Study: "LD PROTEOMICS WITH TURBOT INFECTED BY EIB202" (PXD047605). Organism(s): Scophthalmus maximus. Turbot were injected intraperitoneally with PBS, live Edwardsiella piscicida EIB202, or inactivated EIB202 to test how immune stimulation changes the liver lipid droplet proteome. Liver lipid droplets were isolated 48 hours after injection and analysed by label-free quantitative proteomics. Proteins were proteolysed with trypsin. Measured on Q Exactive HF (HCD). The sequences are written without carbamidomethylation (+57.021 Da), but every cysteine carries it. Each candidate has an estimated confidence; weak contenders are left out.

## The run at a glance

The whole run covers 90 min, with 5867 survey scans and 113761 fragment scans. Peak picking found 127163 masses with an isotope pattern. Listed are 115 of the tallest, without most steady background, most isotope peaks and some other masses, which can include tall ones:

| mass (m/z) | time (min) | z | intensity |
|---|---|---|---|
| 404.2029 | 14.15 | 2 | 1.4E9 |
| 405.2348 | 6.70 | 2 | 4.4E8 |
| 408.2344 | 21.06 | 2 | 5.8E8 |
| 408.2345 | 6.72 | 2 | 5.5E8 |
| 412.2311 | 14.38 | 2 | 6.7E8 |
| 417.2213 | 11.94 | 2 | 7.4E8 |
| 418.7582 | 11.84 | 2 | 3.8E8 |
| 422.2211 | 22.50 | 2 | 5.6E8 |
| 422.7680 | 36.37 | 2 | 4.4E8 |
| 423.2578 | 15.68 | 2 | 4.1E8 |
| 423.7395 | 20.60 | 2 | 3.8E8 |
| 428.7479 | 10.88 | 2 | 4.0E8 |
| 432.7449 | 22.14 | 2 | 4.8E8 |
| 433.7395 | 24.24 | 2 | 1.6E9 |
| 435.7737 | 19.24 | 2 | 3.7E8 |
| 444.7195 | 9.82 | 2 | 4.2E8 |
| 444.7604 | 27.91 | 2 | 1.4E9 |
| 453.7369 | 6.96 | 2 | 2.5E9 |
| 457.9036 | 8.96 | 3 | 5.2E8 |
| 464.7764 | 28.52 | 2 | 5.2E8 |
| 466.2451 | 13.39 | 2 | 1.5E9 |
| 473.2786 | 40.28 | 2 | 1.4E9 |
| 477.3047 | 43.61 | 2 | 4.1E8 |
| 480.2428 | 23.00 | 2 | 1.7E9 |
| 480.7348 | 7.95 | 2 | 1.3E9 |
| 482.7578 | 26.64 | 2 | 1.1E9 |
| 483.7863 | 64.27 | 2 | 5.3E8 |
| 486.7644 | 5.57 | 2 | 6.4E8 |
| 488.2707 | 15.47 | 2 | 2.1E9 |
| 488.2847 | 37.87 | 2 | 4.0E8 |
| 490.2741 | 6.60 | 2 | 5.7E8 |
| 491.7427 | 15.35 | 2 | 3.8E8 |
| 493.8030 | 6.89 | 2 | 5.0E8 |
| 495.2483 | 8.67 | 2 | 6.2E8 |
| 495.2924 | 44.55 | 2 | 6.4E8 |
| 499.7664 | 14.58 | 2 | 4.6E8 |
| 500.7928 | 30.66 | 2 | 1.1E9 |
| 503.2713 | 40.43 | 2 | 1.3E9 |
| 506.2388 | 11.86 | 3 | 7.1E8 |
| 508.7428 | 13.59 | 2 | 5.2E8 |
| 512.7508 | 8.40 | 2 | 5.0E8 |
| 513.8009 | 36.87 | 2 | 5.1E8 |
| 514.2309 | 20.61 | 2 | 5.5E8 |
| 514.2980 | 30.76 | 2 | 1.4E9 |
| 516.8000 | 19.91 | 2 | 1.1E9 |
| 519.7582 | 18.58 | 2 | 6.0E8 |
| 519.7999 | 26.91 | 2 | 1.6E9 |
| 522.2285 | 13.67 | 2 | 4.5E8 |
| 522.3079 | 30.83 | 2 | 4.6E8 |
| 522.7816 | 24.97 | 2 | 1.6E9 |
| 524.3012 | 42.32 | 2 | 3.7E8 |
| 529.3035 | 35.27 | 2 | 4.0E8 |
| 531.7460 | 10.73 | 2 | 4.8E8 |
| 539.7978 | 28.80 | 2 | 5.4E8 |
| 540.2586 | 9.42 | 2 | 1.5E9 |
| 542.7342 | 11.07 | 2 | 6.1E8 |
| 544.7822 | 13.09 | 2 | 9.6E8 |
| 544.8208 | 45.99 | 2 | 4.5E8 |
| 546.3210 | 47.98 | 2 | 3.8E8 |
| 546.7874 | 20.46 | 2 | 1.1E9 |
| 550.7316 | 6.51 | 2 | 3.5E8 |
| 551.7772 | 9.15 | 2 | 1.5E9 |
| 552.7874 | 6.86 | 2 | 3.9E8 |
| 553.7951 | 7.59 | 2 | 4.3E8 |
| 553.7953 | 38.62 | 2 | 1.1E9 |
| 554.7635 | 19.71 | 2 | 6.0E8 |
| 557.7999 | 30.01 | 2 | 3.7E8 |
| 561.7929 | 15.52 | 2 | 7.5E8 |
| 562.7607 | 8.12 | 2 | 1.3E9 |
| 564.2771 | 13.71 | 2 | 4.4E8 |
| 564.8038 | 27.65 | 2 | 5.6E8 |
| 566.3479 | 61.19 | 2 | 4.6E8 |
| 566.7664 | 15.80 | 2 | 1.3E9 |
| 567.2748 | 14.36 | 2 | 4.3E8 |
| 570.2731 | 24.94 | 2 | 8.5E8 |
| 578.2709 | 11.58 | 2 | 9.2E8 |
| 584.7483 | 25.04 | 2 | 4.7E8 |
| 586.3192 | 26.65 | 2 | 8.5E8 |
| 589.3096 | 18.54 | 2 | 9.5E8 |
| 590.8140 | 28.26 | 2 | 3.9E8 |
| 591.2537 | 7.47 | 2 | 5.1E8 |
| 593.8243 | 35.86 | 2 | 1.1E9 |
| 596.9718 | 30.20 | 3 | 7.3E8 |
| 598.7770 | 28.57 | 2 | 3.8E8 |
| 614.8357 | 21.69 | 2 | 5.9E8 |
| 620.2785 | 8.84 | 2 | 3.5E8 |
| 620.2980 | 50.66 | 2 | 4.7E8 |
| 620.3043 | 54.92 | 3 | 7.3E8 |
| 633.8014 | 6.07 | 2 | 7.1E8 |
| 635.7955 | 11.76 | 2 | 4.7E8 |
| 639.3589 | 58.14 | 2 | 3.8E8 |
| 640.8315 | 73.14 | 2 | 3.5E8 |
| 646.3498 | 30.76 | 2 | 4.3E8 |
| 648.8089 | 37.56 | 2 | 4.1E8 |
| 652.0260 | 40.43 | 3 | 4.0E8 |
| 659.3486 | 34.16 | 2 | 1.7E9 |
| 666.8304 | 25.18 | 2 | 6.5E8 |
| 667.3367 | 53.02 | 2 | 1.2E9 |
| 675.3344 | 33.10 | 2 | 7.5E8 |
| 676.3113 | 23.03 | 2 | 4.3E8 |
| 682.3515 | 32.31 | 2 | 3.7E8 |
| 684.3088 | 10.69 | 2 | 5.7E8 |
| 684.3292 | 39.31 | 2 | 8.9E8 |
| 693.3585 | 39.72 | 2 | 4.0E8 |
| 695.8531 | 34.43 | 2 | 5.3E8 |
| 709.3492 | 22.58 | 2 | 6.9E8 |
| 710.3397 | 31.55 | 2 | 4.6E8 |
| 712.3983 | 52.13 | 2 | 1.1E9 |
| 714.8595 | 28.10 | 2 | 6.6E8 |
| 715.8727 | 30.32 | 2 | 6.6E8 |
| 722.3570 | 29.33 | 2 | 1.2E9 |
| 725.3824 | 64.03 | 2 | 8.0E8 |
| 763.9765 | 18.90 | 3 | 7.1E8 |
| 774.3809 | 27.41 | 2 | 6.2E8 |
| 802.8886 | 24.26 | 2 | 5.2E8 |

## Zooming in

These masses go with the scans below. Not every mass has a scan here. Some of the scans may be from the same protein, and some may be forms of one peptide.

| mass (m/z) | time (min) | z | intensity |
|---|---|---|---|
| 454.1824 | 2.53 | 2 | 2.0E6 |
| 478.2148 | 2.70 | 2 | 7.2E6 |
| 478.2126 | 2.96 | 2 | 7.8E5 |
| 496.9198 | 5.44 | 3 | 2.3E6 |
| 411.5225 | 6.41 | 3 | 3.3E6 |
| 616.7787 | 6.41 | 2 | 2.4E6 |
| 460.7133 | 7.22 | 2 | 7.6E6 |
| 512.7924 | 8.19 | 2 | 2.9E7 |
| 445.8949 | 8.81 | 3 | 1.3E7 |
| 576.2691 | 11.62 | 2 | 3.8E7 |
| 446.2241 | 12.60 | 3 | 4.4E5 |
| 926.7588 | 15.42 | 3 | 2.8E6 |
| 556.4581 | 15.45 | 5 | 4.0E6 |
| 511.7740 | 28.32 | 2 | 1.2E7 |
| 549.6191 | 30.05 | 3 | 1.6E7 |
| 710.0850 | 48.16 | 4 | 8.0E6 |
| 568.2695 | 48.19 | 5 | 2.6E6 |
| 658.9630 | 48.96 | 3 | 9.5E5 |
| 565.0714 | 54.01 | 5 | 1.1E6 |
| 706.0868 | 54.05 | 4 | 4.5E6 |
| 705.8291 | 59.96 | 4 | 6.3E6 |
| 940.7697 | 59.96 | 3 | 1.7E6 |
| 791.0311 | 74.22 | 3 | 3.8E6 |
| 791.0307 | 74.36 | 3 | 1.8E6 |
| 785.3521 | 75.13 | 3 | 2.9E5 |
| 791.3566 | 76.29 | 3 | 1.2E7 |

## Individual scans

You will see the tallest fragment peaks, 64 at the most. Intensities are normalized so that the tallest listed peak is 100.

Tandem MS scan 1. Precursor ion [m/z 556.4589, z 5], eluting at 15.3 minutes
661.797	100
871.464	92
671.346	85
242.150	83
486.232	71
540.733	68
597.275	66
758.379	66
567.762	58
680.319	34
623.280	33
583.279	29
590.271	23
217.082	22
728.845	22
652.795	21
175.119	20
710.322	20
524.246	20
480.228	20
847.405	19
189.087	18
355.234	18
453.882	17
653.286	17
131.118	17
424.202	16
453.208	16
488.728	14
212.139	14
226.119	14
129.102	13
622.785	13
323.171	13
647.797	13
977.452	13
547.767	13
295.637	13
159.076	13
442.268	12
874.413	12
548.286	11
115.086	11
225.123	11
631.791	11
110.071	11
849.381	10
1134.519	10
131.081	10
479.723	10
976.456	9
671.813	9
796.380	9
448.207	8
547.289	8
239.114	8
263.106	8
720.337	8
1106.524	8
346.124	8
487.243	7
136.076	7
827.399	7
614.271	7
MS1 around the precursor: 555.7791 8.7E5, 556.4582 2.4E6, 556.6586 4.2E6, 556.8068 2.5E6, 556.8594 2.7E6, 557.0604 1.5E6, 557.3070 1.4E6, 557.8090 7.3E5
Labelled peaks: 175.119 [y1 +R], 453.208 [y3 +YD], 590.271 [y4 +H], 295.637 [y4++], 847.405 [y7 +SGL], 424.202 [y7++], 976.456 [y8 +E], 488.728 [y8++], 524.246 [y9++ +A], 1134.519 [y10 +S], 567.762 [y10++], 631.791 [y11++ +Q], 680.319 [y12++ +P], 453.882 [y12+++], 728.845 [y13++ +P], 486.232 [y13+++], 217.082 [b2 +SE], 346.124 [b3 +E], 540.733 [b9++], 597.275 [b10++ +L], 661.797 [b11++ +E], 710.322 [b12++ +P], 479.723 [y8-H2O++], 622.785 [y11-H2O++], 623.280 [y11-NH3++], 720.337 [y13-NH3++], 652.795 [b11-H2O++], 653.286 [b11-NH3++], 189.087 [a2], 131.081 [internal-SA-CO], 159.076 [internal-SA], 226.119 [internal-PQ], 323.171 [internal-PPQ], 110.071 [H immonium], 136.076 [Y immonium]
Shortlist:
- SEEKPHEENLEPPQSAESGLHYDR (99%)
Another precursor seems to contribute: LQLSPSPSQR/2 at m/z 556.81, with 242.150 [b2], 355.234 [b3], 442.268 [b4], 671.346 [y6], 758.379 [y7], 871.464 [y8]

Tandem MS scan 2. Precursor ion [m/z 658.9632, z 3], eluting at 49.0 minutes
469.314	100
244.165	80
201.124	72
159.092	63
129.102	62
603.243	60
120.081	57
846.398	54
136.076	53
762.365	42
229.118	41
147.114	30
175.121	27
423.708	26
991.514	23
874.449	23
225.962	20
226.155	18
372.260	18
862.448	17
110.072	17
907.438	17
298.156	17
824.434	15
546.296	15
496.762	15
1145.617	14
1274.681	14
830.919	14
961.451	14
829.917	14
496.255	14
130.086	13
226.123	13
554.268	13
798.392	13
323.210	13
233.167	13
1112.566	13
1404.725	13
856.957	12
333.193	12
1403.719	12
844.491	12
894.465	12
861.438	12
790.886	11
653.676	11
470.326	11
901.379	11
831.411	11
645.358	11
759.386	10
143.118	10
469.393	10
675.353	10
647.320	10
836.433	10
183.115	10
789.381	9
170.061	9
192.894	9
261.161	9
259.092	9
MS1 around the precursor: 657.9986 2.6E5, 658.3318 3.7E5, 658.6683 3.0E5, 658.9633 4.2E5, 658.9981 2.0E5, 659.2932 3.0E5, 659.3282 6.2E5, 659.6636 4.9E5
Labelled peaks: 147.114 [y1 +K], 244.165 [y2 +P], 846.398 [y7], 423.708 [y7++], 229.118 [b2 +EV], 901.379 [b8], 129.102 [y1-H2O], 130.086 [y1-NH3], 226.155 [y2-H2O], 201.124 [a2], 603.243 [internal-PQDFD], 120.081 [F immonium], 159.092 [W immonium]
Shortlist:
- EVWQEGDGLDPQDFDPK (80%)

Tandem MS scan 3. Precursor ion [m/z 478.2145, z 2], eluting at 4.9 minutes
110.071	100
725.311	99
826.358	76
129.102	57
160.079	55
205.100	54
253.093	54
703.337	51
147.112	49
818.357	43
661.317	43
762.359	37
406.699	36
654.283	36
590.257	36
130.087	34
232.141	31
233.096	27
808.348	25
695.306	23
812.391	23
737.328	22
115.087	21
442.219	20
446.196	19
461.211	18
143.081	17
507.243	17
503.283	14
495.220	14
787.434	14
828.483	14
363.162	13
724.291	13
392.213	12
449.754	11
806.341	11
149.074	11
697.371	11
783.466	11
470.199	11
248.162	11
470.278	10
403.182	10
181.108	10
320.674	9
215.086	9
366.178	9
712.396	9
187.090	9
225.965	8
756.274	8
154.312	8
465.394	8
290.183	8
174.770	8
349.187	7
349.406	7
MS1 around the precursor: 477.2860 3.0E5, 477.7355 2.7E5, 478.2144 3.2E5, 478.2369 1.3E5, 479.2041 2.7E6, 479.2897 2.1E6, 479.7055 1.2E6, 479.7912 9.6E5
Labelled peaks: 232.141 [y2 +GR], 461.211 [y5 +GGD], 590.257 [y6 +E], 703.337 [y7 +I], 818.357 [y8 +D], 253.093 [b2 +HD], 366.178 [b3 +I], 495.220 [b4 +E], 724.291 [b7 +GGD], 110.071 [H immonium]
Shortlist:
- HDIEGGDGR (99%)
Another precursor seems to contribute: MTAM[Oxidation]DSASK/2 at m/z 479.20, with 147.112 [y1], 233.096 [b2], 392.213 [y4], 507.243 [y5], 725.311 [y7], 826.358 [y8]

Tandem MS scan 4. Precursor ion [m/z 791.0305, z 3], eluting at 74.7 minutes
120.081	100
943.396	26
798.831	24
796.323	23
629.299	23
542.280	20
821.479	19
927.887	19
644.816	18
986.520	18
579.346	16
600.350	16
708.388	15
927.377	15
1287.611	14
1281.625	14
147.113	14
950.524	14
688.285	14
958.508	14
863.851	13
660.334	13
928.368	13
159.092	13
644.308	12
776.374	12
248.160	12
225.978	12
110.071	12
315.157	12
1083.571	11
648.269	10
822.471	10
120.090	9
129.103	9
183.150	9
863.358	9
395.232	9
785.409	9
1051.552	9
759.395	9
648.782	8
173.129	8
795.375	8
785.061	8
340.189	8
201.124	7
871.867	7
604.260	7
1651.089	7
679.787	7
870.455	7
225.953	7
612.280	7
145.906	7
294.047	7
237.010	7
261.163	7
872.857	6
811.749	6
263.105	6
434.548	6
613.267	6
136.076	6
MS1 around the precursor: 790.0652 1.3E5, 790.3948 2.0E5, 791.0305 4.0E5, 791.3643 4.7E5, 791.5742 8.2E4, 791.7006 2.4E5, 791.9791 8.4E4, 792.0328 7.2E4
Labelled peaks: 147.113 [y1 +K], 248.160 [y2 +T], 395.232 [y3 +F], 579.346 [y5 +AL], 708.388 [y6 +E], 821.479 [y7 +L], 950.524 [y8 +E], 1051.552 [y9 +T], 1281.625 [y11 +DD], 796.323 [b8], 943.396 [b9 +F], 129.103 [y1-H2O], 110.071 [H immonium], 120.081 [F immonium]
Shortlist:
- IHDSNGDGFFDDTELEALFTK (99%)

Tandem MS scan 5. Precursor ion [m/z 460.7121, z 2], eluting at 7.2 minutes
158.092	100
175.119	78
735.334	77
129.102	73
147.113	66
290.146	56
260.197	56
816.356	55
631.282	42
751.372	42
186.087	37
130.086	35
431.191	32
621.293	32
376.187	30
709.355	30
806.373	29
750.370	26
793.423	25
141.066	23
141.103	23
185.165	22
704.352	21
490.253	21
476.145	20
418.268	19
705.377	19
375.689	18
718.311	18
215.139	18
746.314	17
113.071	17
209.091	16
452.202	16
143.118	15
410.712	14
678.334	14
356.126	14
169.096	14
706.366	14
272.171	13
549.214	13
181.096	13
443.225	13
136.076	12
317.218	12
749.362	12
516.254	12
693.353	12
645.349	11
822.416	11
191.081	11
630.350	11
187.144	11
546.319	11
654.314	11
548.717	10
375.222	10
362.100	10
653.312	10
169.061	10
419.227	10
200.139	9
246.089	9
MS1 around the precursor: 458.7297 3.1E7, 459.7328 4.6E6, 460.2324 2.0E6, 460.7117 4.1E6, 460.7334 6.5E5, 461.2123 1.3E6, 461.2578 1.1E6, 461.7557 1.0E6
Labelled peaks: 147.113 [y1 +K], 260.197 [y2 +I], 375.222 [y3 +D], 490.253 [y4 +D], 621.293 [y5 +M], 735.334 [y6 +N], 806.373 [y7 +A], 186.087 [b2 +NA], 129.102 [y1-H2O], 130.086 [y1-NH3], 718.311 [y6-NH3], 169.061 [b2-NH3], 158.092 [a2], 452.202 [prec-NH3++], 362.100 [internal-MDD], 476.145 [internal-NMDD]
Shortlist:
- NANMDDIK (99%)

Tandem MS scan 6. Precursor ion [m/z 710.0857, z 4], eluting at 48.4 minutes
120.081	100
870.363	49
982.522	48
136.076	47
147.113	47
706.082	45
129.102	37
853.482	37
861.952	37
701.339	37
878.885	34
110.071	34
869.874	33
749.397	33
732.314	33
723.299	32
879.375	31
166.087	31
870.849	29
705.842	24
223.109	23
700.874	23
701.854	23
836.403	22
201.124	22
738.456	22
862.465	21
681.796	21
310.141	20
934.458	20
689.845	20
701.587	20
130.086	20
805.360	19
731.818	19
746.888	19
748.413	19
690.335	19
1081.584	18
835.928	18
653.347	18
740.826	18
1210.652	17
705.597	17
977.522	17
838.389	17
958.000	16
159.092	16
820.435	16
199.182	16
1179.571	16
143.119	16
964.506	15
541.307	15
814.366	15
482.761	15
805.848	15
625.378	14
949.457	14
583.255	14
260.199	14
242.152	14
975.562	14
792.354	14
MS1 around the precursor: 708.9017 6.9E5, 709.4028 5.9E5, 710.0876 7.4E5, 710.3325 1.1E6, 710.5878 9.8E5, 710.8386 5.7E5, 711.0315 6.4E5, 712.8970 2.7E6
Labelled peaks: 147.113 [y1 +K], 260.199 [y2 +I], 625.378 [y5 +DHL], 738.456 [y6 +L], 853.482 [y7 +D], 982.522 [y8 +E], 1081.584 [y9 +V], 541.307 [y9++], 1210.652 [y10 +E], 835.928 [y14++], 690.335 [y17+++ +HM[Oxidation]N], 740.826 [b12++], 814.366 [b13++ +F], 878.885 [b14++ +E], 129.102 [y1-H2O], 130.086 [y1-NH3], 964.506 [y8-H2O], 482.761 [y8-H2O++], 681.796 [b11-NH3++], 731.818 [b12-H2O++], 732.314 [b12-NH3++], 805.360 [b13-H2O++], 805.848 [b13-NH3++], 869.874 [b14-H2O++], 870.363 [b14-NH3++], 705.597 [prec-H2O++++], 705.842 [prec-NH3++++], 110.071 [H immonium], 120.081 [F immonium]
Shortlist:
- QFEHLNHM[Oxidation]NPDTFEVEDLDHLIK (99%)

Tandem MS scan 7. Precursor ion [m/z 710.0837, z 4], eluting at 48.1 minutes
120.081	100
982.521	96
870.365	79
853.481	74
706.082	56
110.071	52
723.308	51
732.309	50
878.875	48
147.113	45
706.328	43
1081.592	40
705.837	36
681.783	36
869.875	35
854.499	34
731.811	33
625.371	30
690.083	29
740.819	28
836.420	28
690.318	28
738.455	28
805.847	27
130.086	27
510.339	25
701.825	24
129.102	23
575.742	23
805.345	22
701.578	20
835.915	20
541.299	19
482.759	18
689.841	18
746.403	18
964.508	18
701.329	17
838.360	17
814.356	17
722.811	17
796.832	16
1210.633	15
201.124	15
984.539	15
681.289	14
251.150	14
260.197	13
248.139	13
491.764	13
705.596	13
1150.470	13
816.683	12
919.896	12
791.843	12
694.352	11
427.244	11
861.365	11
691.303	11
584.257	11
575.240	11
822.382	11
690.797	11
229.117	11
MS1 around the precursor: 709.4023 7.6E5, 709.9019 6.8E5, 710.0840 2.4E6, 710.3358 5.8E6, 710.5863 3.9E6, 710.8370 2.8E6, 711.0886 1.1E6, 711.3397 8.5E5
The same precursor as scan 6 and at about the same time. The peaks in common include that scan's y5, y6, y7, y8, y9, y9++, y10 and y14++.
Labelled peaks: 147.113 [y1 +K], 260.197 [y2 +I], 510.339 [y4 +HL], 625.371 [y5 +D], 738.455 [y6 +L], 853.481 [y7 +D], 427.244 [y7++], 982.521 [y8 +E], 491.764 [y8++], 1081.592 [y9 +V], 541.299 [y9++], 1210.633 [y10 +E], 835.915 [y14++], 584.257 [b9++], 740.819 [b12++ +PDT], 814.356 [b13++ +F], 878.875 [b14++ +E], 129.102 [y1-H2O], 130.086 [y1-NH3], 964.508 [y8-H2O], 482.759 [y8-H2O++], 1150.470 [b9-NH3], 575.742 [b9-NH3++], 681.289 [b11-H2O++], 681.783 [b11-NH3++], 731.811 [b12-H2O++], 732.309 [b12-NH3++], 805.345 [b13-H2O++], 805.847 [b13-NH3++], 869.875 [b14-H2O++], 870.365 [b14-NH3++], 919.896 [b15-NH3++], 248.139 [a2], 705.837 [prec-NH3++++], 201.124 [internal-EV-CO], 229.117 [internal-EV], 251.150 [internal-HL], 110.071 [H immonium], 120.081 [F immonium], 706.082 [prec-NH3++++ M+1], 706.328 [prec-NH3++++ M+2], 836.420 [y14++ M+1]
Shortlist:
- QFEHLNHM[Oxidation]NPDTFEVEDLDHLIK (99%)

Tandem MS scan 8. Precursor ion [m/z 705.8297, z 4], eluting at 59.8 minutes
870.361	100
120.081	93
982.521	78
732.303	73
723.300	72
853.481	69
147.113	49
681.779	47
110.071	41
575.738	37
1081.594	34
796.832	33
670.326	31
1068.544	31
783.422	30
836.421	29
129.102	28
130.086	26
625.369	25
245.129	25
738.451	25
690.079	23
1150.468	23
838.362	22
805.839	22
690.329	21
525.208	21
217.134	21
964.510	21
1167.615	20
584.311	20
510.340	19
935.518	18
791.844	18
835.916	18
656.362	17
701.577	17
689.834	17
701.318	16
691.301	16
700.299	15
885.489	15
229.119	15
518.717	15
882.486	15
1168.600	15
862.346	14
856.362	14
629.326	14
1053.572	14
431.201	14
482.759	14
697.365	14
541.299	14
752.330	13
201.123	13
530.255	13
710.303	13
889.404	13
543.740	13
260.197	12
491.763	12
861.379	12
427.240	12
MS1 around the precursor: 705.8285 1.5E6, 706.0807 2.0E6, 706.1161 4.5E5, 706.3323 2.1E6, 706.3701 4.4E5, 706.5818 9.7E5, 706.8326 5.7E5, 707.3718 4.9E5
Compared with scan 7, this peptide measures about 17.02 Da lighter. Recurring here: that scan's y6, y7, y7++, y8, y8++, y9, y9++ and y14++. Shifted by that mass, divided by the ion's charge: that scan's b9++ to 575.738, b12++ to 732.303, b13++ to 805.839, b14++ to 870.361.
Labelled peaks: 147.113 [y1 +K], 260.197 [y2 +I], 510.340 [y4 +HL], 625.369 [y5 +D], 738.451 [y6 +L], 853.481 [y7 +D], 427.240 [y7++], 982.521 [y8 +E], 491.763 [y8++], 1081.594 [y9 +V], 541.299 [y9++], 835.916 [y14++], 690.329 [y17+++ +HM[Oxidation]N], 525.208 [b4], 752.330 [b6 +LN], 889.404 [b7 +H], 518.717 [b8++ +M[Oxidation]], 1150.468 [b9 +N], 575.738 [b9++], 681.779 [b11++ +PD], 732.303 [b12++ +T], 805.839 [b13++ +F], 870.361 [b14++ +E], 129.102 [y1-H2O], 130.086 [y1-NH3], 964.510 [y8-H2O], 482.759 [y8-H2O++], 723.300 [b12-H2O++], 796.832 [b13-H2O++], 689.834 [prec-CH4SO++++], 701.318 [prec-H2O++++], 701.577 [prec-NH3++++], 201.123 [internal-EV-CO], 229.119 [internal-EV], 110.071 [H immonium], 120.081 [F immonium], 690.079 [prec-CH4SO++++ M+1], 836.421 [y14++ M+1]
Shortlist:
- [Gln->pyro-Glu]-QFEHLNHM[Oxidation]NPDTFEVEDLDHLIK (99%)

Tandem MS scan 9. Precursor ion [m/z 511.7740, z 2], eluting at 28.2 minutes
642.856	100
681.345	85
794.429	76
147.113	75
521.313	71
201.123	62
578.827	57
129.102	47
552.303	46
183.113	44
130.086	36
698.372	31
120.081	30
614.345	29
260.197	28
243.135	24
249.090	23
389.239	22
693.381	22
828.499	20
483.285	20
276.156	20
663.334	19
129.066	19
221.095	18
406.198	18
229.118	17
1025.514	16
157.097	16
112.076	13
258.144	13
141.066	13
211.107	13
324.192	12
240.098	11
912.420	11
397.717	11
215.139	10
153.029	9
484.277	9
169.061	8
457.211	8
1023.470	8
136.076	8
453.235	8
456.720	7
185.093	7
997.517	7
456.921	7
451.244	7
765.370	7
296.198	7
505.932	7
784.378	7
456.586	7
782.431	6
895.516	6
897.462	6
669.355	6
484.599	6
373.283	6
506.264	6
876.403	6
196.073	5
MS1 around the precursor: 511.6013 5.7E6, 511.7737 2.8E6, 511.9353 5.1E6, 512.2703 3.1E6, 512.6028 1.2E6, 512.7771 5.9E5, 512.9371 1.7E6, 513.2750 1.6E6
Labelled peaks: 147.113 [y1 +K], 276.156 [y2 +E], 389.239 [y3 +L], 552.303 [y4 +Y], 681.345 [y5 +E], 794.429 [y6 +I], 397.717 [y6++], 229.118 [b2 +EV], 129.102 [y1-H2O], 130.086 [y1-NH3], 258.144 [y2-H2O], 663.334 [y5-H2O], 211.107 [b2-H2O], 324.192 [b3-H2O], 453.235 [b4-H2O], 201.123 [a2], 406.198 [internal-IEY], 136.076 [Y immonium]
Shortlist:
- EVIEYLEK (99%)

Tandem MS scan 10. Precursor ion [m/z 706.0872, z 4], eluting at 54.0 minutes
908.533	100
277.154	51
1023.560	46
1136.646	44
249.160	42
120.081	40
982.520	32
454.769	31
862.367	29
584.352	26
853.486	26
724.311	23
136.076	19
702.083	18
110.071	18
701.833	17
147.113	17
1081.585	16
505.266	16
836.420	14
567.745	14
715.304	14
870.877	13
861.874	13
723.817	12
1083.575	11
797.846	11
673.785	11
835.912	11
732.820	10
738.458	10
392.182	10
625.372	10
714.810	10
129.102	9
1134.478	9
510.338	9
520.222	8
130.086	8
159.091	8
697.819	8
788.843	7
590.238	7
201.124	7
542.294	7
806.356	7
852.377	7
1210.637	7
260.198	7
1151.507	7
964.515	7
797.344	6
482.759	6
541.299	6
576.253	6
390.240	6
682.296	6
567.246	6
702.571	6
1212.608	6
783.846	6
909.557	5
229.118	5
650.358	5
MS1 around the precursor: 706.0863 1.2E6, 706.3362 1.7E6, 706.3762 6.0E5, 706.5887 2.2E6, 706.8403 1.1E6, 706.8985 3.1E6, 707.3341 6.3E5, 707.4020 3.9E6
Compared with scan 7, the neutral mass is about 15.99 Da lighter. Recurring here: that scan's y5, y6, y7, y8, y9, y9++, y10 and y14++. Shifted by that mass, divided by the ion's charge: that scan's b9++ to 576.253, b12++ to 732.820, b13++ to 806.356, b14++ to 870.877.
Labelled peaks: 147.113 [y1 +K], 260.198 [y2 +I], 510.338 [y4 +HL], 625.372 [y5 +D], 738.458 [y6 +L], 853.486 [y7 +D], 982.520 [y8 +E], 1081.585 [y9 +V], 541.299 [y9++], 1210.637 [y10 +E], 835.912 [y14++], 1151.507 [b9], 576.253 [b9++], 682.296 [b11++ +PD], 732.820 [b12++ +T], 806.356 [b13++ +F], 870.877 [b14++ +E], 129.102 [y1-H2O], 130.086 [y1-NH3], 964.515 [y8-H2O], 482.759 [y8-H2O++], 1134.478 [b9-NH3], 567.246 [b9-H2O++], 567.745 [b9-NH3++], 673.785 [b11-NH3++], 723.817 [b12-H2O++], 724.311 [b12-NH3++], 797.344 [b13-H2O++], 797.846 [b13-NH3++], 861.874 [b14-H2O++], 862.367 [b14-NH3++], 701.833 [prec-NH3++++], 201.124 [internal-EV-CO], 229.118 [internal-EV], 110.071 [H immonium], 120.081 [F immonium], 702.083 [prec-NH3++++ M+1], 836.420 [y14++ M+1]
Shortlist:
- QFEHLNHMNPDTFEVEDLDHLIK (99%)

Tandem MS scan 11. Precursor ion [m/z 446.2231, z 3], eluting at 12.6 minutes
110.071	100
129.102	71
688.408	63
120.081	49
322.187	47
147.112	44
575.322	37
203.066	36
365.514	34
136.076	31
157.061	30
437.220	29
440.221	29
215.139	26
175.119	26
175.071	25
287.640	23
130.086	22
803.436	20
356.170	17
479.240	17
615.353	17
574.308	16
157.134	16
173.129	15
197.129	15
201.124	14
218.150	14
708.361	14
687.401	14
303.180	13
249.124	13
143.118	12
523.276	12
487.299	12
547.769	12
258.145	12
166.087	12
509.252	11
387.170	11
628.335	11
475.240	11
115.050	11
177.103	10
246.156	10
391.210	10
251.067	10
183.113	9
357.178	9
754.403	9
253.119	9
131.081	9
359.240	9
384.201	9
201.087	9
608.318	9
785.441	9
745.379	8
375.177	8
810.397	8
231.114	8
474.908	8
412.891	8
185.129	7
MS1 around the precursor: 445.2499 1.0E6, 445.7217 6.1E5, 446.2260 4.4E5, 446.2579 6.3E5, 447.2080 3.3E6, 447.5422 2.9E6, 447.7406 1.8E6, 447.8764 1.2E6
Labelled peaks: 175.119 [y1 +R], 322.187 [y2 +F], 437.220 [y3 +N[Deamidated]], 287.640 [y4++ +H], 356.170 [y5++ +H], 810.397 [y6 +V], 479.240 [y7++ +F], 547.769 [y8++ +H], 365.514 [y8+++], 509.252 [b4-H2O], 608.318 [b5-H2O], 745.379 [b6-H2O], 215.139 [a2], 440.221 [prec-H2O+++], 384.201 [internal-HFV], 110.071 [H immonium], 120.081 [F immonium]
Shortlist:
- ELHFVHHN[Deamidated]FR (99%)

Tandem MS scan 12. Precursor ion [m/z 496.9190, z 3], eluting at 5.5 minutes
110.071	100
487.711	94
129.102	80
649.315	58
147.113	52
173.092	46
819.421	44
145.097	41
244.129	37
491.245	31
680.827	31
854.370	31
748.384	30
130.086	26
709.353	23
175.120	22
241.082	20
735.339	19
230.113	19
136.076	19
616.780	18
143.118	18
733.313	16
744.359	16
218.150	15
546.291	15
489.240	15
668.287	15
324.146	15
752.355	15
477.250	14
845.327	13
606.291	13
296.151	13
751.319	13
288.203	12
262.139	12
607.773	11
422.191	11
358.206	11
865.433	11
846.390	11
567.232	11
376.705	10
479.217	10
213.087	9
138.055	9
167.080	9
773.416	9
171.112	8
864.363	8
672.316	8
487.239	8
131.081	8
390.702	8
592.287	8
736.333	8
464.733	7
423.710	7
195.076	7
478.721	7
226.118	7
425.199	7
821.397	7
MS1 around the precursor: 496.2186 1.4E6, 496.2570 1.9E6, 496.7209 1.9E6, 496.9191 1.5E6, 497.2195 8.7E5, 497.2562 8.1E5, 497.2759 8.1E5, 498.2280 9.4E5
Labelled peaks: 175.120 [y1 +R], 288.203 [y2 +L], 546.291 [y4 +EE], 709.353 [y5 +Y], 423.710 [y6++ +H], 616.780 [y9++ +EEQ], 680.827 [y10++ +K], 129.102 [b2++ +KK], 390.702 [b6++], 607.773 [y9-H2O++], 672.316 [y10-NH3++], 649.315 [b10-NH3++], 491.245 [prec-NH3+++], 110.071 [H immonium], 136.076 [Y immonium]
Shortlist:
- KKEEQHYEELR (99%)
Another precursor seems to contribute: HWNEYDK/2 at m/z 496.22, with 147.113 [y1], 262.139 [y2], 324.146 [b2], 567.232 [b4], 668.287 [y5], 845.327 [b6], 854.370 [y6]

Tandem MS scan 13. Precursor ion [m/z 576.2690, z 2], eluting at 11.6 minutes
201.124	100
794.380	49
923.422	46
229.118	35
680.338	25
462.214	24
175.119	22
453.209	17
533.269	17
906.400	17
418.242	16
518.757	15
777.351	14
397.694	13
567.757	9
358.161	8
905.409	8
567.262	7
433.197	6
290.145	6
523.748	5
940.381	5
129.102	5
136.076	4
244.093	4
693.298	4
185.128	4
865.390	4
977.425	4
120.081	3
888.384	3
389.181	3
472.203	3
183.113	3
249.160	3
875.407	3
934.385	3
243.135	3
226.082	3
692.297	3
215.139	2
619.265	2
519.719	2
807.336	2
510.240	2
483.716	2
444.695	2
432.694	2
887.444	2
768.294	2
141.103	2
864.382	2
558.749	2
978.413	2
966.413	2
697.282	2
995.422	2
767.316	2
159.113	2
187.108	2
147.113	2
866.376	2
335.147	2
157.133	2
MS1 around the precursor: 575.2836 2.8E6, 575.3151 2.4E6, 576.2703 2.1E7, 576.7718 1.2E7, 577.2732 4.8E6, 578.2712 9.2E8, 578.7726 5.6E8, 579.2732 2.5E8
Labelled peaks: 175.119 [y1 +R], 290.145 [y2 +D], 418.242 [y3 +K], 533.269 [y4 +D], 680.338 [y5 +F], 794.380 [y6 +N], 397.694 [y6++], 923.422 [y7 +E], 462.214 [y7++], 518.757 [y8++ +L], 229.118 [b2 +DL], 358.161 [b3 +E], 472.203 [b4 +N], 977.425 [b8], 777.351 [y6-NH3], 389.181 [y6-NH3++], 905.409 [y7-H2O], 906.400 [y7-NH3], 453.209 [y7-H2O++], 510.240 [y8-NH3++], 201.124 [a2], 567.262 [prec-H2O++], 567.757 [prec-NH3++], 215.139 [internal-LE-CO], 226.082 [internal-EN-H2O], 243.135 [internal-LE], 244.093 [internal-EN], 120.081 [F immonium]
Shortlist:
- DLENFDKDR (99%)

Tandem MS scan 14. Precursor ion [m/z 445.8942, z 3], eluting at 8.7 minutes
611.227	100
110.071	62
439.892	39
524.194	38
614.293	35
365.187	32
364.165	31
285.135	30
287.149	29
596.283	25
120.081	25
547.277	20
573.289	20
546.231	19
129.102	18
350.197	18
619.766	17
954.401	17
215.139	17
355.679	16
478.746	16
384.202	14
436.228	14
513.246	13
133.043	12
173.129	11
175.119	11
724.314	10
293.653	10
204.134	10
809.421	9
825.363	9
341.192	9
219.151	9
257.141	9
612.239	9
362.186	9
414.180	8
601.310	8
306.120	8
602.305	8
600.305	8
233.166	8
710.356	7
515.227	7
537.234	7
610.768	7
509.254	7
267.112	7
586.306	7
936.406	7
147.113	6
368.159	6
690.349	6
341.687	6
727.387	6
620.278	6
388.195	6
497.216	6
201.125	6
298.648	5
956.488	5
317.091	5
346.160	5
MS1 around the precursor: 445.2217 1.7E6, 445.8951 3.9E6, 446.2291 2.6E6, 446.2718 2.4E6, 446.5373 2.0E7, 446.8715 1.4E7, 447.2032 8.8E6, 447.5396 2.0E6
Compared with scan 11, this peptide measures about 0.99 Da lighter. Shared peaks include scan 11's y1. Shifted by that mass, divided by the ion's charge: that scan's y3 to 436.228, y4++ to 287.149, y5++ to 355.679, y6 to 809.421, y7++ to 478.746.
Labelled peaks: 175.119 [y1 +R], 436.228 [y3 +NF], 573.289 [y4 +H], 287.149 [y4++], 710.356 [y5 +H], 355.679 [y5++], 809.421 [y6 +V], 956.488 [y7 +F], 478.746 [y7++], 547.277 [y8++ +H], 365.187 [y8+++], 362.186 [b3-H2O], 509.254 [b4-H2O], 215.139 [a2], 439.892 [prec-H2O+++], 110.071 [H immonium], 120.081 [F immonium]
Shortlist:
- ELHFVHHNFR (99%)
Another precursor seems to contribute: VFHETLSCCGK/3 at m/z 446.54, with 147.113 [y1], 204.134 [y2], 364.165 [y3], 384.202 [b3], 513.246 [b4], 524.194 [y4], 611.227 [y5], 614.293 [b5], 724.314 [y6], 825.363 [y7], 954.401 [y8]

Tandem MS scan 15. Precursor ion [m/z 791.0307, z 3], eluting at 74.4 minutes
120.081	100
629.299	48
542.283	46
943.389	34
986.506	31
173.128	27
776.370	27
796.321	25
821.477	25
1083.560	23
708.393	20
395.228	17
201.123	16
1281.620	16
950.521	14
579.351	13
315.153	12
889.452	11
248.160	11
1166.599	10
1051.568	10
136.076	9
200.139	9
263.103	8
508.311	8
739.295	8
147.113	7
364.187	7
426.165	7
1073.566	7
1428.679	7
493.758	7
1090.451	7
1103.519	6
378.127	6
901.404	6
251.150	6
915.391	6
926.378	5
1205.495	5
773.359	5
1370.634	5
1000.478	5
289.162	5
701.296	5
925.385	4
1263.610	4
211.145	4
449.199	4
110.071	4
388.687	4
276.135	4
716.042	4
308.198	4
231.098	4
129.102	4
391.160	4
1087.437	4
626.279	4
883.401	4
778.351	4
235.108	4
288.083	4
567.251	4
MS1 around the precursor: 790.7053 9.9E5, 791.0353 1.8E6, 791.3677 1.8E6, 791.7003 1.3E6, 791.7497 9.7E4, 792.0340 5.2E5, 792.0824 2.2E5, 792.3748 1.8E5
The same precursor as scan 4 and at about the same time. Recurring here: that scan's y2, y3, y5, y6, y7, y8, y9 and y11.
Labelled peaks: 147.113 [y1 +K], 248.160 [y2 +T], 395.228 [y3 +F], 508.311 [y4 +L], 579.351 [y5 +A], 708.393 [y6 +E], 821.477 [y7 +L], 950.521 [y8 +E], 1051.568 [y9 +T], 1166.599 [y10 +D], 1281.620 [y11 +D], 1428.679 [y12 +F], 251.150 [b2 +IH], 567.251 [b5 +DSN], 739.295 [b7 +GD], 796.321 [b8 +G], 943.389 [b9 +F], 1090.451 [b10 +F], 1205.495 [b11 +D], 129.102 [y1-H2O], 1263.610 [y11-H2O], 925.385 [b9-H2O], 915.391 [a9], 231.098 [internal-TE], 235.108 [internal-FD-CO], 263.103 [internal-FD], 378.127 [internal-FDD], 110.071 [H immonium], 120.081 [F immonium]
Shortlist:
- IHDSNGDGFFDDTELEALFTK (99%)

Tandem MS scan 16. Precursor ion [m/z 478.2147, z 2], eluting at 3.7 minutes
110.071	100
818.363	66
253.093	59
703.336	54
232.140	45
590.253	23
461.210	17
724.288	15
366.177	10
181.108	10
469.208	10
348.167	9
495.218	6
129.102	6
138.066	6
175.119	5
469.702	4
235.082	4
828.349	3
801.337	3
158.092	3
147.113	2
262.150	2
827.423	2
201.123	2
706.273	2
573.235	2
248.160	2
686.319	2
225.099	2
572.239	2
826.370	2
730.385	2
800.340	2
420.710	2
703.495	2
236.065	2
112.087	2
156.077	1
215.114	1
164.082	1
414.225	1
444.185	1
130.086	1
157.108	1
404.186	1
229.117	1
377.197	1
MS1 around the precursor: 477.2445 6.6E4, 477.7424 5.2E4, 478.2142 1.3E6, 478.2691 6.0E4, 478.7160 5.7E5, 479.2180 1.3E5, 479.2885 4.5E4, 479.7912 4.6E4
Same precursor as scan 3. Shared peaks include that scan's b3, b4, b7, y2, y5, y6, y7 and y8.
Labelled peaks: 175.119 [y1 +R], 232.140 [y2 +G], 404.186 [y4 +GD], 461.210 [y5 +G], 590.253 [y6 +E], 703.336 [y7 +I], 818.363 [y8 +D], 253.093 [b2 +HD], 366.177 [b3 +I], 495.218 [b4 +E], 724.288 [b7 +GGD], 157.108 [y1-H2O], 158.092 [y1-NH3], 215.114 [y2-NH3], 444.185 [y5-NH3], 572.239 [y6-H2O], 801.337 [y8-NH3], 235.082 [b2-H2O], 348.167 [b3-H2O], 706.273 [b7-H2O], 225.099 [a2], 469.208 [prec-H2O++], 469.702 [prec-NH3++], 201.123 [internal-DI-CO], 229.117 [internal-DI], 110.071 [H immonium], 112.087 [R-NH3 immonium]
Shortlist:
- HDIEGGDGR (99%)

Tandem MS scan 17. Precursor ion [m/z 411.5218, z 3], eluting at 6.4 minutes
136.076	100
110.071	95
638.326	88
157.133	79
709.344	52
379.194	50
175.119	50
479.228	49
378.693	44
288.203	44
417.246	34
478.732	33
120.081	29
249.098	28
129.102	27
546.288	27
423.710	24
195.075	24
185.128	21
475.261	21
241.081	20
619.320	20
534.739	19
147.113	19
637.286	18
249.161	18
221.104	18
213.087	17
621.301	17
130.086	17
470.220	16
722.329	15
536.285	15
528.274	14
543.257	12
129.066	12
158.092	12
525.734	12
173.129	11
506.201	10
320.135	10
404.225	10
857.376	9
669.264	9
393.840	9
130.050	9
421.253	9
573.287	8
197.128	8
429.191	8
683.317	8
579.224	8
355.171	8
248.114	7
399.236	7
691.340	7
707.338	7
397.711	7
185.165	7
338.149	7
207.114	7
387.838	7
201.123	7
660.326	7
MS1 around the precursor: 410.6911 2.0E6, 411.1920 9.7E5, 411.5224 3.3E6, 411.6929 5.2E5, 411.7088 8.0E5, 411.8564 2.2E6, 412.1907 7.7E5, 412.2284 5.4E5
Compared with scan 12, the neutral mass is about 256.19 Da lighter. Shared peaks include scan 12's y1, y2, y4, y5 and y6++.
Labelled peaks: 175.119 [y1 +R], 288.203 [y2 +L], 417.246 [y3 +E], 546.288 [y4 +E], 709.344 [y5 +Y], 423.710 [y6++ +H], 158.092 [y1-NH3], 399.236 [y3-H2O], 528.274 [y4-H2O], 691.340 [y5-H2O], 478.732 [y7-H2O++], 479.228 [y7-NH3++], 543.257 [y8-H2O++], 241.081 [b2-H2O], 506.201 [b4-H2O], 669.264 [b5-H2O], 429.191 [internal-QHY], 110.071 [H immonium], 136.076 [Y immonium]
Shortlist:
- EEQHYEELR (99%)

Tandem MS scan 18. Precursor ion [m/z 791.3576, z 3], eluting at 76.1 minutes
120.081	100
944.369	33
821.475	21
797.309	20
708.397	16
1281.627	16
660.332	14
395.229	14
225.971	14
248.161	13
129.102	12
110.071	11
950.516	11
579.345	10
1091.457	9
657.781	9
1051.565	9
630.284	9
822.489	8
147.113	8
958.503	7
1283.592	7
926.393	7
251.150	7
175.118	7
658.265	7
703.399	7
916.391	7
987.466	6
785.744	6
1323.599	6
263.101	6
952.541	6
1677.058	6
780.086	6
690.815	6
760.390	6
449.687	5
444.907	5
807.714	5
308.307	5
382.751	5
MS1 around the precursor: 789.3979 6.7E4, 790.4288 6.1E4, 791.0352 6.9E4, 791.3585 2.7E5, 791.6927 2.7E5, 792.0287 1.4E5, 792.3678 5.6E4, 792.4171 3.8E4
Against scan 15, the neutral mass is about 0.98 Da heavier. Shared peaks include that scan's y2, y3, y5, y6, y7, y8, y9 and y11. Moved by the same mass: that scan's b8 to 797.309, b9 to 944.369.
Labelled peaks: 147.113 [y1 +K], 248.161 [y2 +T], 395.229 [y3 +F], 579.345 [y5 +AL], 708.397 [y6 +E], 821.475 [y7 +L], 950.516 [y8 +E], 1051.565 [y9 +T], 1281.627 [y11 +DD], 251.150 [b2 +IH], 797.309 [b8], 944.369 [b9 +F], 1091.457 [b10 +F], 129.102 [y1-H2O], 263.101 [internal-FD], 110.071 [H immonium], 120.081 [F immonium]
Shortlist:
- IHDSN[Deamidated]GDGFFDDTELEALFTK (90%)

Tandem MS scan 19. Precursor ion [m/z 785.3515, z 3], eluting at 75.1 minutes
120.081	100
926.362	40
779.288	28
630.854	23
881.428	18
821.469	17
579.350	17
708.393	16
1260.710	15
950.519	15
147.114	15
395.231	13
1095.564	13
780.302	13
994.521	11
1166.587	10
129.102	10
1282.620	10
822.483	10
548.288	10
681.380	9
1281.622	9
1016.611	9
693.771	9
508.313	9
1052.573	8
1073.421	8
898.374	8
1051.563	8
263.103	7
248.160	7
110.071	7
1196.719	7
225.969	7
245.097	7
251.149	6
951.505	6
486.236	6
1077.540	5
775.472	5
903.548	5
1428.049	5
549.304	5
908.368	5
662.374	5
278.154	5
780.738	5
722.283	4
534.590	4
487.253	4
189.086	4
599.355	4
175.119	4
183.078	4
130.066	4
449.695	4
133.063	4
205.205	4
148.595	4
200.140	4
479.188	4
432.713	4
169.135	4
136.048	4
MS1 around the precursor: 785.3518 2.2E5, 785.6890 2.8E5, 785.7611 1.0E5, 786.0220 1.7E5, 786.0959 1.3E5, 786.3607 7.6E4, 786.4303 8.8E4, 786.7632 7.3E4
Against scan 4, this peptide measures about 17.04 Da lighter. The peaks in common include that scan's y2, y3, y5, y6, y7, y8, y9 and y11. Shifted by that mass: that scan's b8 to 779.288, b9 to 926.362.
Labelled peaks: 147.114 [y1 +K], 248.160 [y2 +T], 395.231 [y3 +F], 508.313 [y4 +L], 579.350 [y5 +A], 708.393 [y6 +E], 821.469 [y7 +L], 950.519 [y8 +E], 1051.563 [y9 +T], 1166.587 [y10 +D], 1281.622 [y11 +D], 251.149 [b2 +IH], 722.283 [b7], 779.288 [b8 +G], 926.362 [b9 +F], 1073.421 [b10 +F], 129.102 [y1-H2O], 908.368 [b9-H2O], 693.771 [b13-H2O++], 898.374 [a9], 263.103 [internal-FD], 110.071 [H immonium], 120.081 [F immonium], 1052.573 [y9 M+1], 1282.620 [y11 M+1]
Shortlist:
- IHDSN[Ammonia-loss]GDGFFDDTELEALFTK (70%)

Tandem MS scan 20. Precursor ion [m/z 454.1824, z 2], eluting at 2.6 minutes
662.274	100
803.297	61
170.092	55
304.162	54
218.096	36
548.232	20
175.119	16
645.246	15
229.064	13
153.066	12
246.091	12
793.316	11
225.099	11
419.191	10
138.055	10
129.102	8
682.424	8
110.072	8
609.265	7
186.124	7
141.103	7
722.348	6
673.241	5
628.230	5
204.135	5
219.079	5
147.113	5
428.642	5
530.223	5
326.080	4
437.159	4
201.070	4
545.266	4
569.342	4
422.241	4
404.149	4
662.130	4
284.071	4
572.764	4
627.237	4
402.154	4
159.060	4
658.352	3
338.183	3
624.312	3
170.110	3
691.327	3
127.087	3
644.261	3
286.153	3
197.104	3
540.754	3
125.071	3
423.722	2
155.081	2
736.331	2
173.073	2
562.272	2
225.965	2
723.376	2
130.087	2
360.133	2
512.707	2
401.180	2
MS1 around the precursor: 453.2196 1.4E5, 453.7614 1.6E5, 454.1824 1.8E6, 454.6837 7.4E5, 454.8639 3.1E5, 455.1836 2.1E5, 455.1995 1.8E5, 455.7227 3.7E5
Labelled peaks: 175.119 [y1 +R], 304.162 [y2 +E], 419.191 [y3 +D], 548.232 [y4 +E], 662.274 [y5 +N], 793.316 [y6 +M], 246.091 [b2 +NM], 360.133 [b3 +N], 286.153 [y2-H2O], 401.180 [y3-H2O], 530.223 [y4-H2O], 644.261 [y5-H2O], 645.246 [y5-NH3], 229.064 [b2-NH3], 218.096 [a2]
Shortlist:
- NMNEDER (99%)

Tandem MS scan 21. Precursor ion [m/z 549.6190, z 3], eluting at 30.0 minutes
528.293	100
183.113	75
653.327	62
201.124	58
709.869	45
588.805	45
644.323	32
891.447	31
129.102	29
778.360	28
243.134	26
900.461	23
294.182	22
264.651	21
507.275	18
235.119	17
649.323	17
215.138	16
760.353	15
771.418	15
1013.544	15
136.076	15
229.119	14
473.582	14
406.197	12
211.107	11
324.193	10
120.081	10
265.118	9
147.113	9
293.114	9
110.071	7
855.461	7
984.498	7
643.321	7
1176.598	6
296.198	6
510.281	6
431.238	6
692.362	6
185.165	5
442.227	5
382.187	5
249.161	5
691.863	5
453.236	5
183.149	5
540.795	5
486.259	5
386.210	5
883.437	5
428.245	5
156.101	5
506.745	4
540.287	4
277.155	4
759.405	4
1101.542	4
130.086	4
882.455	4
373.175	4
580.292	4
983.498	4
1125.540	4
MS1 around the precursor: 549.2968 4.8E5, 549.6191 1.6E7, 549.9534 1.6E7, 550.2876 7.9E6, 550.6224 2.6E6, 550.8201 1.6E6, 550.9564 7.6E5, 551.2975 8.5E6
Against scan 9, this peptide measures about 624.30 Da heavier. Recurring here: that scan's b2 and y1. Shifted by that mass, divided by the ion's charge: scan 9's y2 to 900.461 (y7 here), y3 to 1013.544 (y8 here), y4 to 1176.598 (y9 here), y6++ to 709.869 (y11++ here).
Labelled peaks: 147.113 [y1 +K], 294.182 [y2 +F], 431.238 [y3 +H], 528.293 [y4 +P], 264.651 [y4++], 643.321 [y5 +D], 771.418 [y6 +K], 386.210 [y6++], 900.461 [y7 +E], 1013.544 [y8 +L], 507.275 [y8++], 1176.598 [y9 +Y], 588.805 [y9++], 653.327 [y10++ +E], 709.869 [y11++ +I], 473.582 [y11+++], 759.405 [y12++ +V], 229.119 [b2 +EV], 129.102 [y1-H2O], 130.086 [y1-NH3], 277.155 [y2-NH3], 510.281 [y4-H2O], 882.455 [y7-H2O], 883.437 [y7-NH3], 580.292 [y9-NH3++], 644.323 [y10-H2O++], 211.107 [b2-H2O], 324.193 [b3-H2O], 453.236 [b4-H2O], 1101.542 [b9-H2O], 201.124 [a2], 215.138 [internal-IE-CO], 235.119 [internal-PH], 243.134 [internal-IE], 265.118 [internal-EY-CO], 293.114 [internal-EY], 373.175 [internal-EKD], 382.187 [internal-PHF], 406.197 [internal-IEY], 486.259 [internal-LEKD], 110.071 [H immonium], 120.081 [F immonium], 136.076 [Y immonium]
Shortlist:
- EVIEYLEKDPHFK (99%)

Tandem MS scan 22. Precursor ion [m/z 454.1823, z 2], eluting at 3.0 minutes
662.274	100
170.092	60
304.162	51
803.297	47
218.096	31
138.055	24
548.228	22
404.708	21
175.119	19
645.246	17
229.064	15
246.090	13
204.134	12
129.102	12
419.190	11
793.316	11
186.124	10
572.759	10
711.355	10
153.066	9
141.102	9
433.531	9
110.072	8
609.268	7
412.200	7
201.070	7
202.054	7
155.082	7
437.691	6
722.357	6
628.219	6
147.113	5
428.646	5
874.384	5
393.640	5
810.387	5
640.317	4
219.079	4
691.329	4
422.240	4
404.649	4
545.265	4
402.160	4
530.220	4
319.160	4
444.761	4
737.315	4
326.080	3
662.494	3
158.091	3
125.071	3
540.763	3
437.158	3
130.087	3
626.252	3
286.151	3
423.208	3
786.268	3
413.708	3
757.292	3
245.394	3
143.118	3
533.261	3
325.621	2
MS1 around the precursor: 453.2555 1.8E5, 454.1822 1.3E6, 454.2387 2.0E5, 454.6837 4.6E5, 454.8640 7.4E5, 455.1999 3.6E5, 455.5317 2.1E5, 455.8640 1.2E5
The same precursor as scan 20 and at about the same time. Recurring here: scan 20's b2, y1, y2, y3, y4, y5 and y6.
Labelled peaks: 175.119 [y1 +R], 304.162 [y2 +E], 419.190 [y3 +D], 548.228 [y4 +E], 662.274 [y5 +N], 793.316 [y6 +M], 246.090 [b2 +NM], 158.091 [y1-NH3], 286.151 [y2-H2O], 402.160 [y3-NH3], 530.220 [y4-H2O], 645.246 [y5-NH3], 229.064 [b2-NH3], 218.096 [a2]
Shortlist:
- NMNEDER (99%)

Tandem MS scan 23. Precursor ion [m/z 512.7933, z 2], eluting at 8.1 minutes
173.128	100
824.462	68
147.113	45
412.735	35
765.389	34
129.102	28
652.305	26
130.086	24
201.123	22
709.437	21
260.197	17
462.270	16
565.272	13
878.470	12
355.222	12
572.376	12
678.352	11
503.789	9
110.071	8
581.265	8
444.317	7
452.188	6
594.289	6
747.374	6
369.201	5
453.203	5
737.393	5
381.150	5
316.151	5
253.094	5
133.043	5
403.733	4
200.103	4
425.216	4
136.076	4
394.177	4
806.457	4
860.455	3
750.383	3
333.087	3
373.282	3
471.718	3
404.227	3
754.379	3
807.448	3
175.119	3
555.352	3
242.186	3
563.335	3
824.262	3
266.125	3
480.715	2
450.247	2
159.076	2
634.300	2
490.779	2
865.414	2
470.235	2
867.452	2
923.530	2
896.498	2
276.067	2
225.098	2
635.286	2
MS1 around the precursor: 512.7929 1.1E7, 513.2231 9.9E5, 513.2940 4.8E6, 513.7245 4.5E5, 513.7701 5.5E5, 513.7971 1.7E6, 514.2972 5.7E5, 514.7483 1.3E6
Labelled peaks: 147.113 [y1 +K], 260.197 [y2 +L], 373.282 [y3 +L], 444.317 [y4 +A], 572.376 [y5 +Q], 709.437 [y6 +H], 355.222 [y6++], 824.462 [y7 +D], 412.735 [y7++], 923.530 [y8 +V], 462.270 [y8++], 201.123 [b2 +TV], 316.151 [b3 +D], 581.265 [b5 +HQ], 652.305 [b6 +A], 765.389 [b7 +L], 878.470 [b8 +L], 129.102 [y1-H2O], 130.086 [y1-NH3], 242.186 [y2-H2O], 555.352 [y5-NH3], 806.457 [y7-H2O], 403.733 [y7-H2O++], 634.300 [b6-H2O], 747.374 [b7-H2O], 860.455 [b8-H2O], 173.128 [a2], 737.393 [a7], 503.789 [prec-H2O++], 200.103 [internal-QA], 225.098 [internal-DH-CO], 253.094 [internal-DH], 266.125 [internal-HQ], 381.150 [internal-DHQ], 450.247 [internal-HQAL], 452.188 [internal-DHQA], 110.071 [H immonium]
Shortlist:
- TVDHQALLK (99%)
Another precursor seems to contribute: CDGVSISCK/2 at m/z 513.22, with 276.067 [b2], 333.087 [b3], 394.177 [y3], 594.289 [y5], 750.383 [y7], 865.414 [y8]

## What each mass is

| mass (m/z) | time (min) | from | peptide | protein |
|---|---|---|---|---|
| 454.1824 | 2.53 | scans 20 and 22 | NMNEDER | Putative nucleobindin-2-like (A0A2U9BUF3) |
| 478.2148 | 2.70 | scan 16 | HDIEGGDGR | Putative nucleobindin-2-like (A0A2U9BUF3) |
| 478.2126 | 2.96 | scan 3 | HDIEGGDGR | Putative nucleobindin-2-like (A0A2U9BUF3) |
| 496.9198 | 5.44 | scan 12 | KKEEQHYEELR | Putative nucleobindin-2-like (A0A2U9BUF3) |
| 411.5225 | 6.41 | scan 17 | EEQHYEELR | Putative nucleobindin-2-like (A0A2U9BUF3) |
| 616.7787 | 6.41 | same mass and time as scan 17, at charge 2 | EEQHYEELR | Putative nucleobindin-2-like (A0A2U9BUF3) |
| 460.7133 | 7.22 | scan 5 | NANMDDIK | Putative nucleobindin-2-like (A0A2U9BUF3) |
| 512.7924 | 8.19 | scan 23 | TVDHQALLK | Putative nucleobindin-2-like (A0A2U9BUF3) |
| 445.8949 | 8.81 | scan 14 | ELHFVHHNFR | Putative nucleobindin-2-like (A0A2U9BUF3) |
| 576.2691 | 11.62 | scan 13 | DLENFDKDR | Putative nucleobindin-2-like (A0A2U9BUF3) |
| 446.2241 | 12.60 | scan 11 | ELHFVHHN[Deamidated]FR | Putative nucleobindin-2-like (A0A2U9BUF3) |
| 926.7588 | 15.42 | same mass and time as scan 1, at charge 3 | SEEKPHEENLEPPQSAESGLHYDR | Putative nucleobindin-2-like (A0A2U9BUF3) |
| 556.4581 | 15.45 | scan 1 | SEEKPHEENLEPPQSAESGLHYDR | Putative nucleobindin-2-like (A0A2U9BUF3) |
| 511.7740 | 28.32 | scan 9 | EVIEYLEK | Putative nucleobindin-2-like (A0A2U9BUF3) |
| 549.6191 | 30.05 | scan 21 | EVIEYLEKDPHFK | Putative nucleobindin-2-like (A0A2U9BUF3) |
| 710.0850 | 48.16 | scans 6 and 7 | QFEHLNHM[Oxidation]NPDTFEVEDLDHLIK | Putative nucleobindin-2-like (A0A2U9BUF3) |
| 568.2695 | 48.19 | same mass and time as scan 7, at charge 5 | QFEHLNHM[Oxidation]NPDTFEVEDLDHLIK | Putative nucleobindin-2-like (A0A2U9BUF3) |
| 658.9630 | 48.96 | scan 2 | EVWQEGDGLDPQDFDPK (uncertain) | Putative nucleobindin-2-like (A0A2U9BUF3), if the peptide is right |
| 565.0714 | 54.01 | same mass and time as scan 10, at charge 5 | QFEHLNHMNPDTFEVEDLDHLIK | Putative nucleobindin-2-like (A0A2U9BUF3) |
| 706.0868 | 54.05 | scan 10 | QFEHLNHMNPDTFEVEDLDHLIK | Putative nucleobindin-2-like (A0A2U9BUF3) |
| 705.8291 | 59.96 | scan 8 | [Gln->pyro-Glu]-QFEHLNHM[Oxidation]NPDTFEVEDLDHLIK | Putative nucleobindin-2-like (A0A2U9BUF3) |
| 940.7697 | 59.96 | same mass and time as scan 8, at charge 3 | [Gln->pyro-Glu]-QFEHLNHM[Oxidation]NPDTFEVEDLDHLIK | Putative nucleobindin-2-like (A0A2U9BUF3) |
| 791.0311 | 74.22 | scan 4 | IHDSNGDGFFDDTELEALFTK | Putative nucleobindin-2-like (A0A2U9BUF3) |
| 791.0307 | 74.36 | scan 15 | IHDSNGDGFFDDTELEALFTK | Putative nucleobindin-2-like (A0A2U9BUF3) |
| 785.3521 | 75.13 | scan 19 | IHDSN[Ammonia-loss]GDGFFDDTELEALFTK (uncertain) | Putative nucleobindin-2-like (A0A2U9BUF3), if the peptide is right |
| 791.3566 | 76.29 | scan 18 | IHDSN[Deamidated]GDGFFDDTELEALFTK | Putative nucleobindin-2-like (A0A2U9BUF3) |

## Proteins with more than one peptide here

- Scans 1, 3, 4, 5, 6, 7, 8, 9, 10, 11, 12, 13, 14, 15, 16, 17, 18, 20, 21, 22 and 23: 13 peptides of Putative nucleobindin-2-like (SMAX5B_018846, A0A2U9BUF3). These scans cover residues 89-112, 116-128, 133-140, 147-156, 178-218, 223-231, 252-269 and 310-330 of its 498 residues. Scans 2 and 19 may belong here too.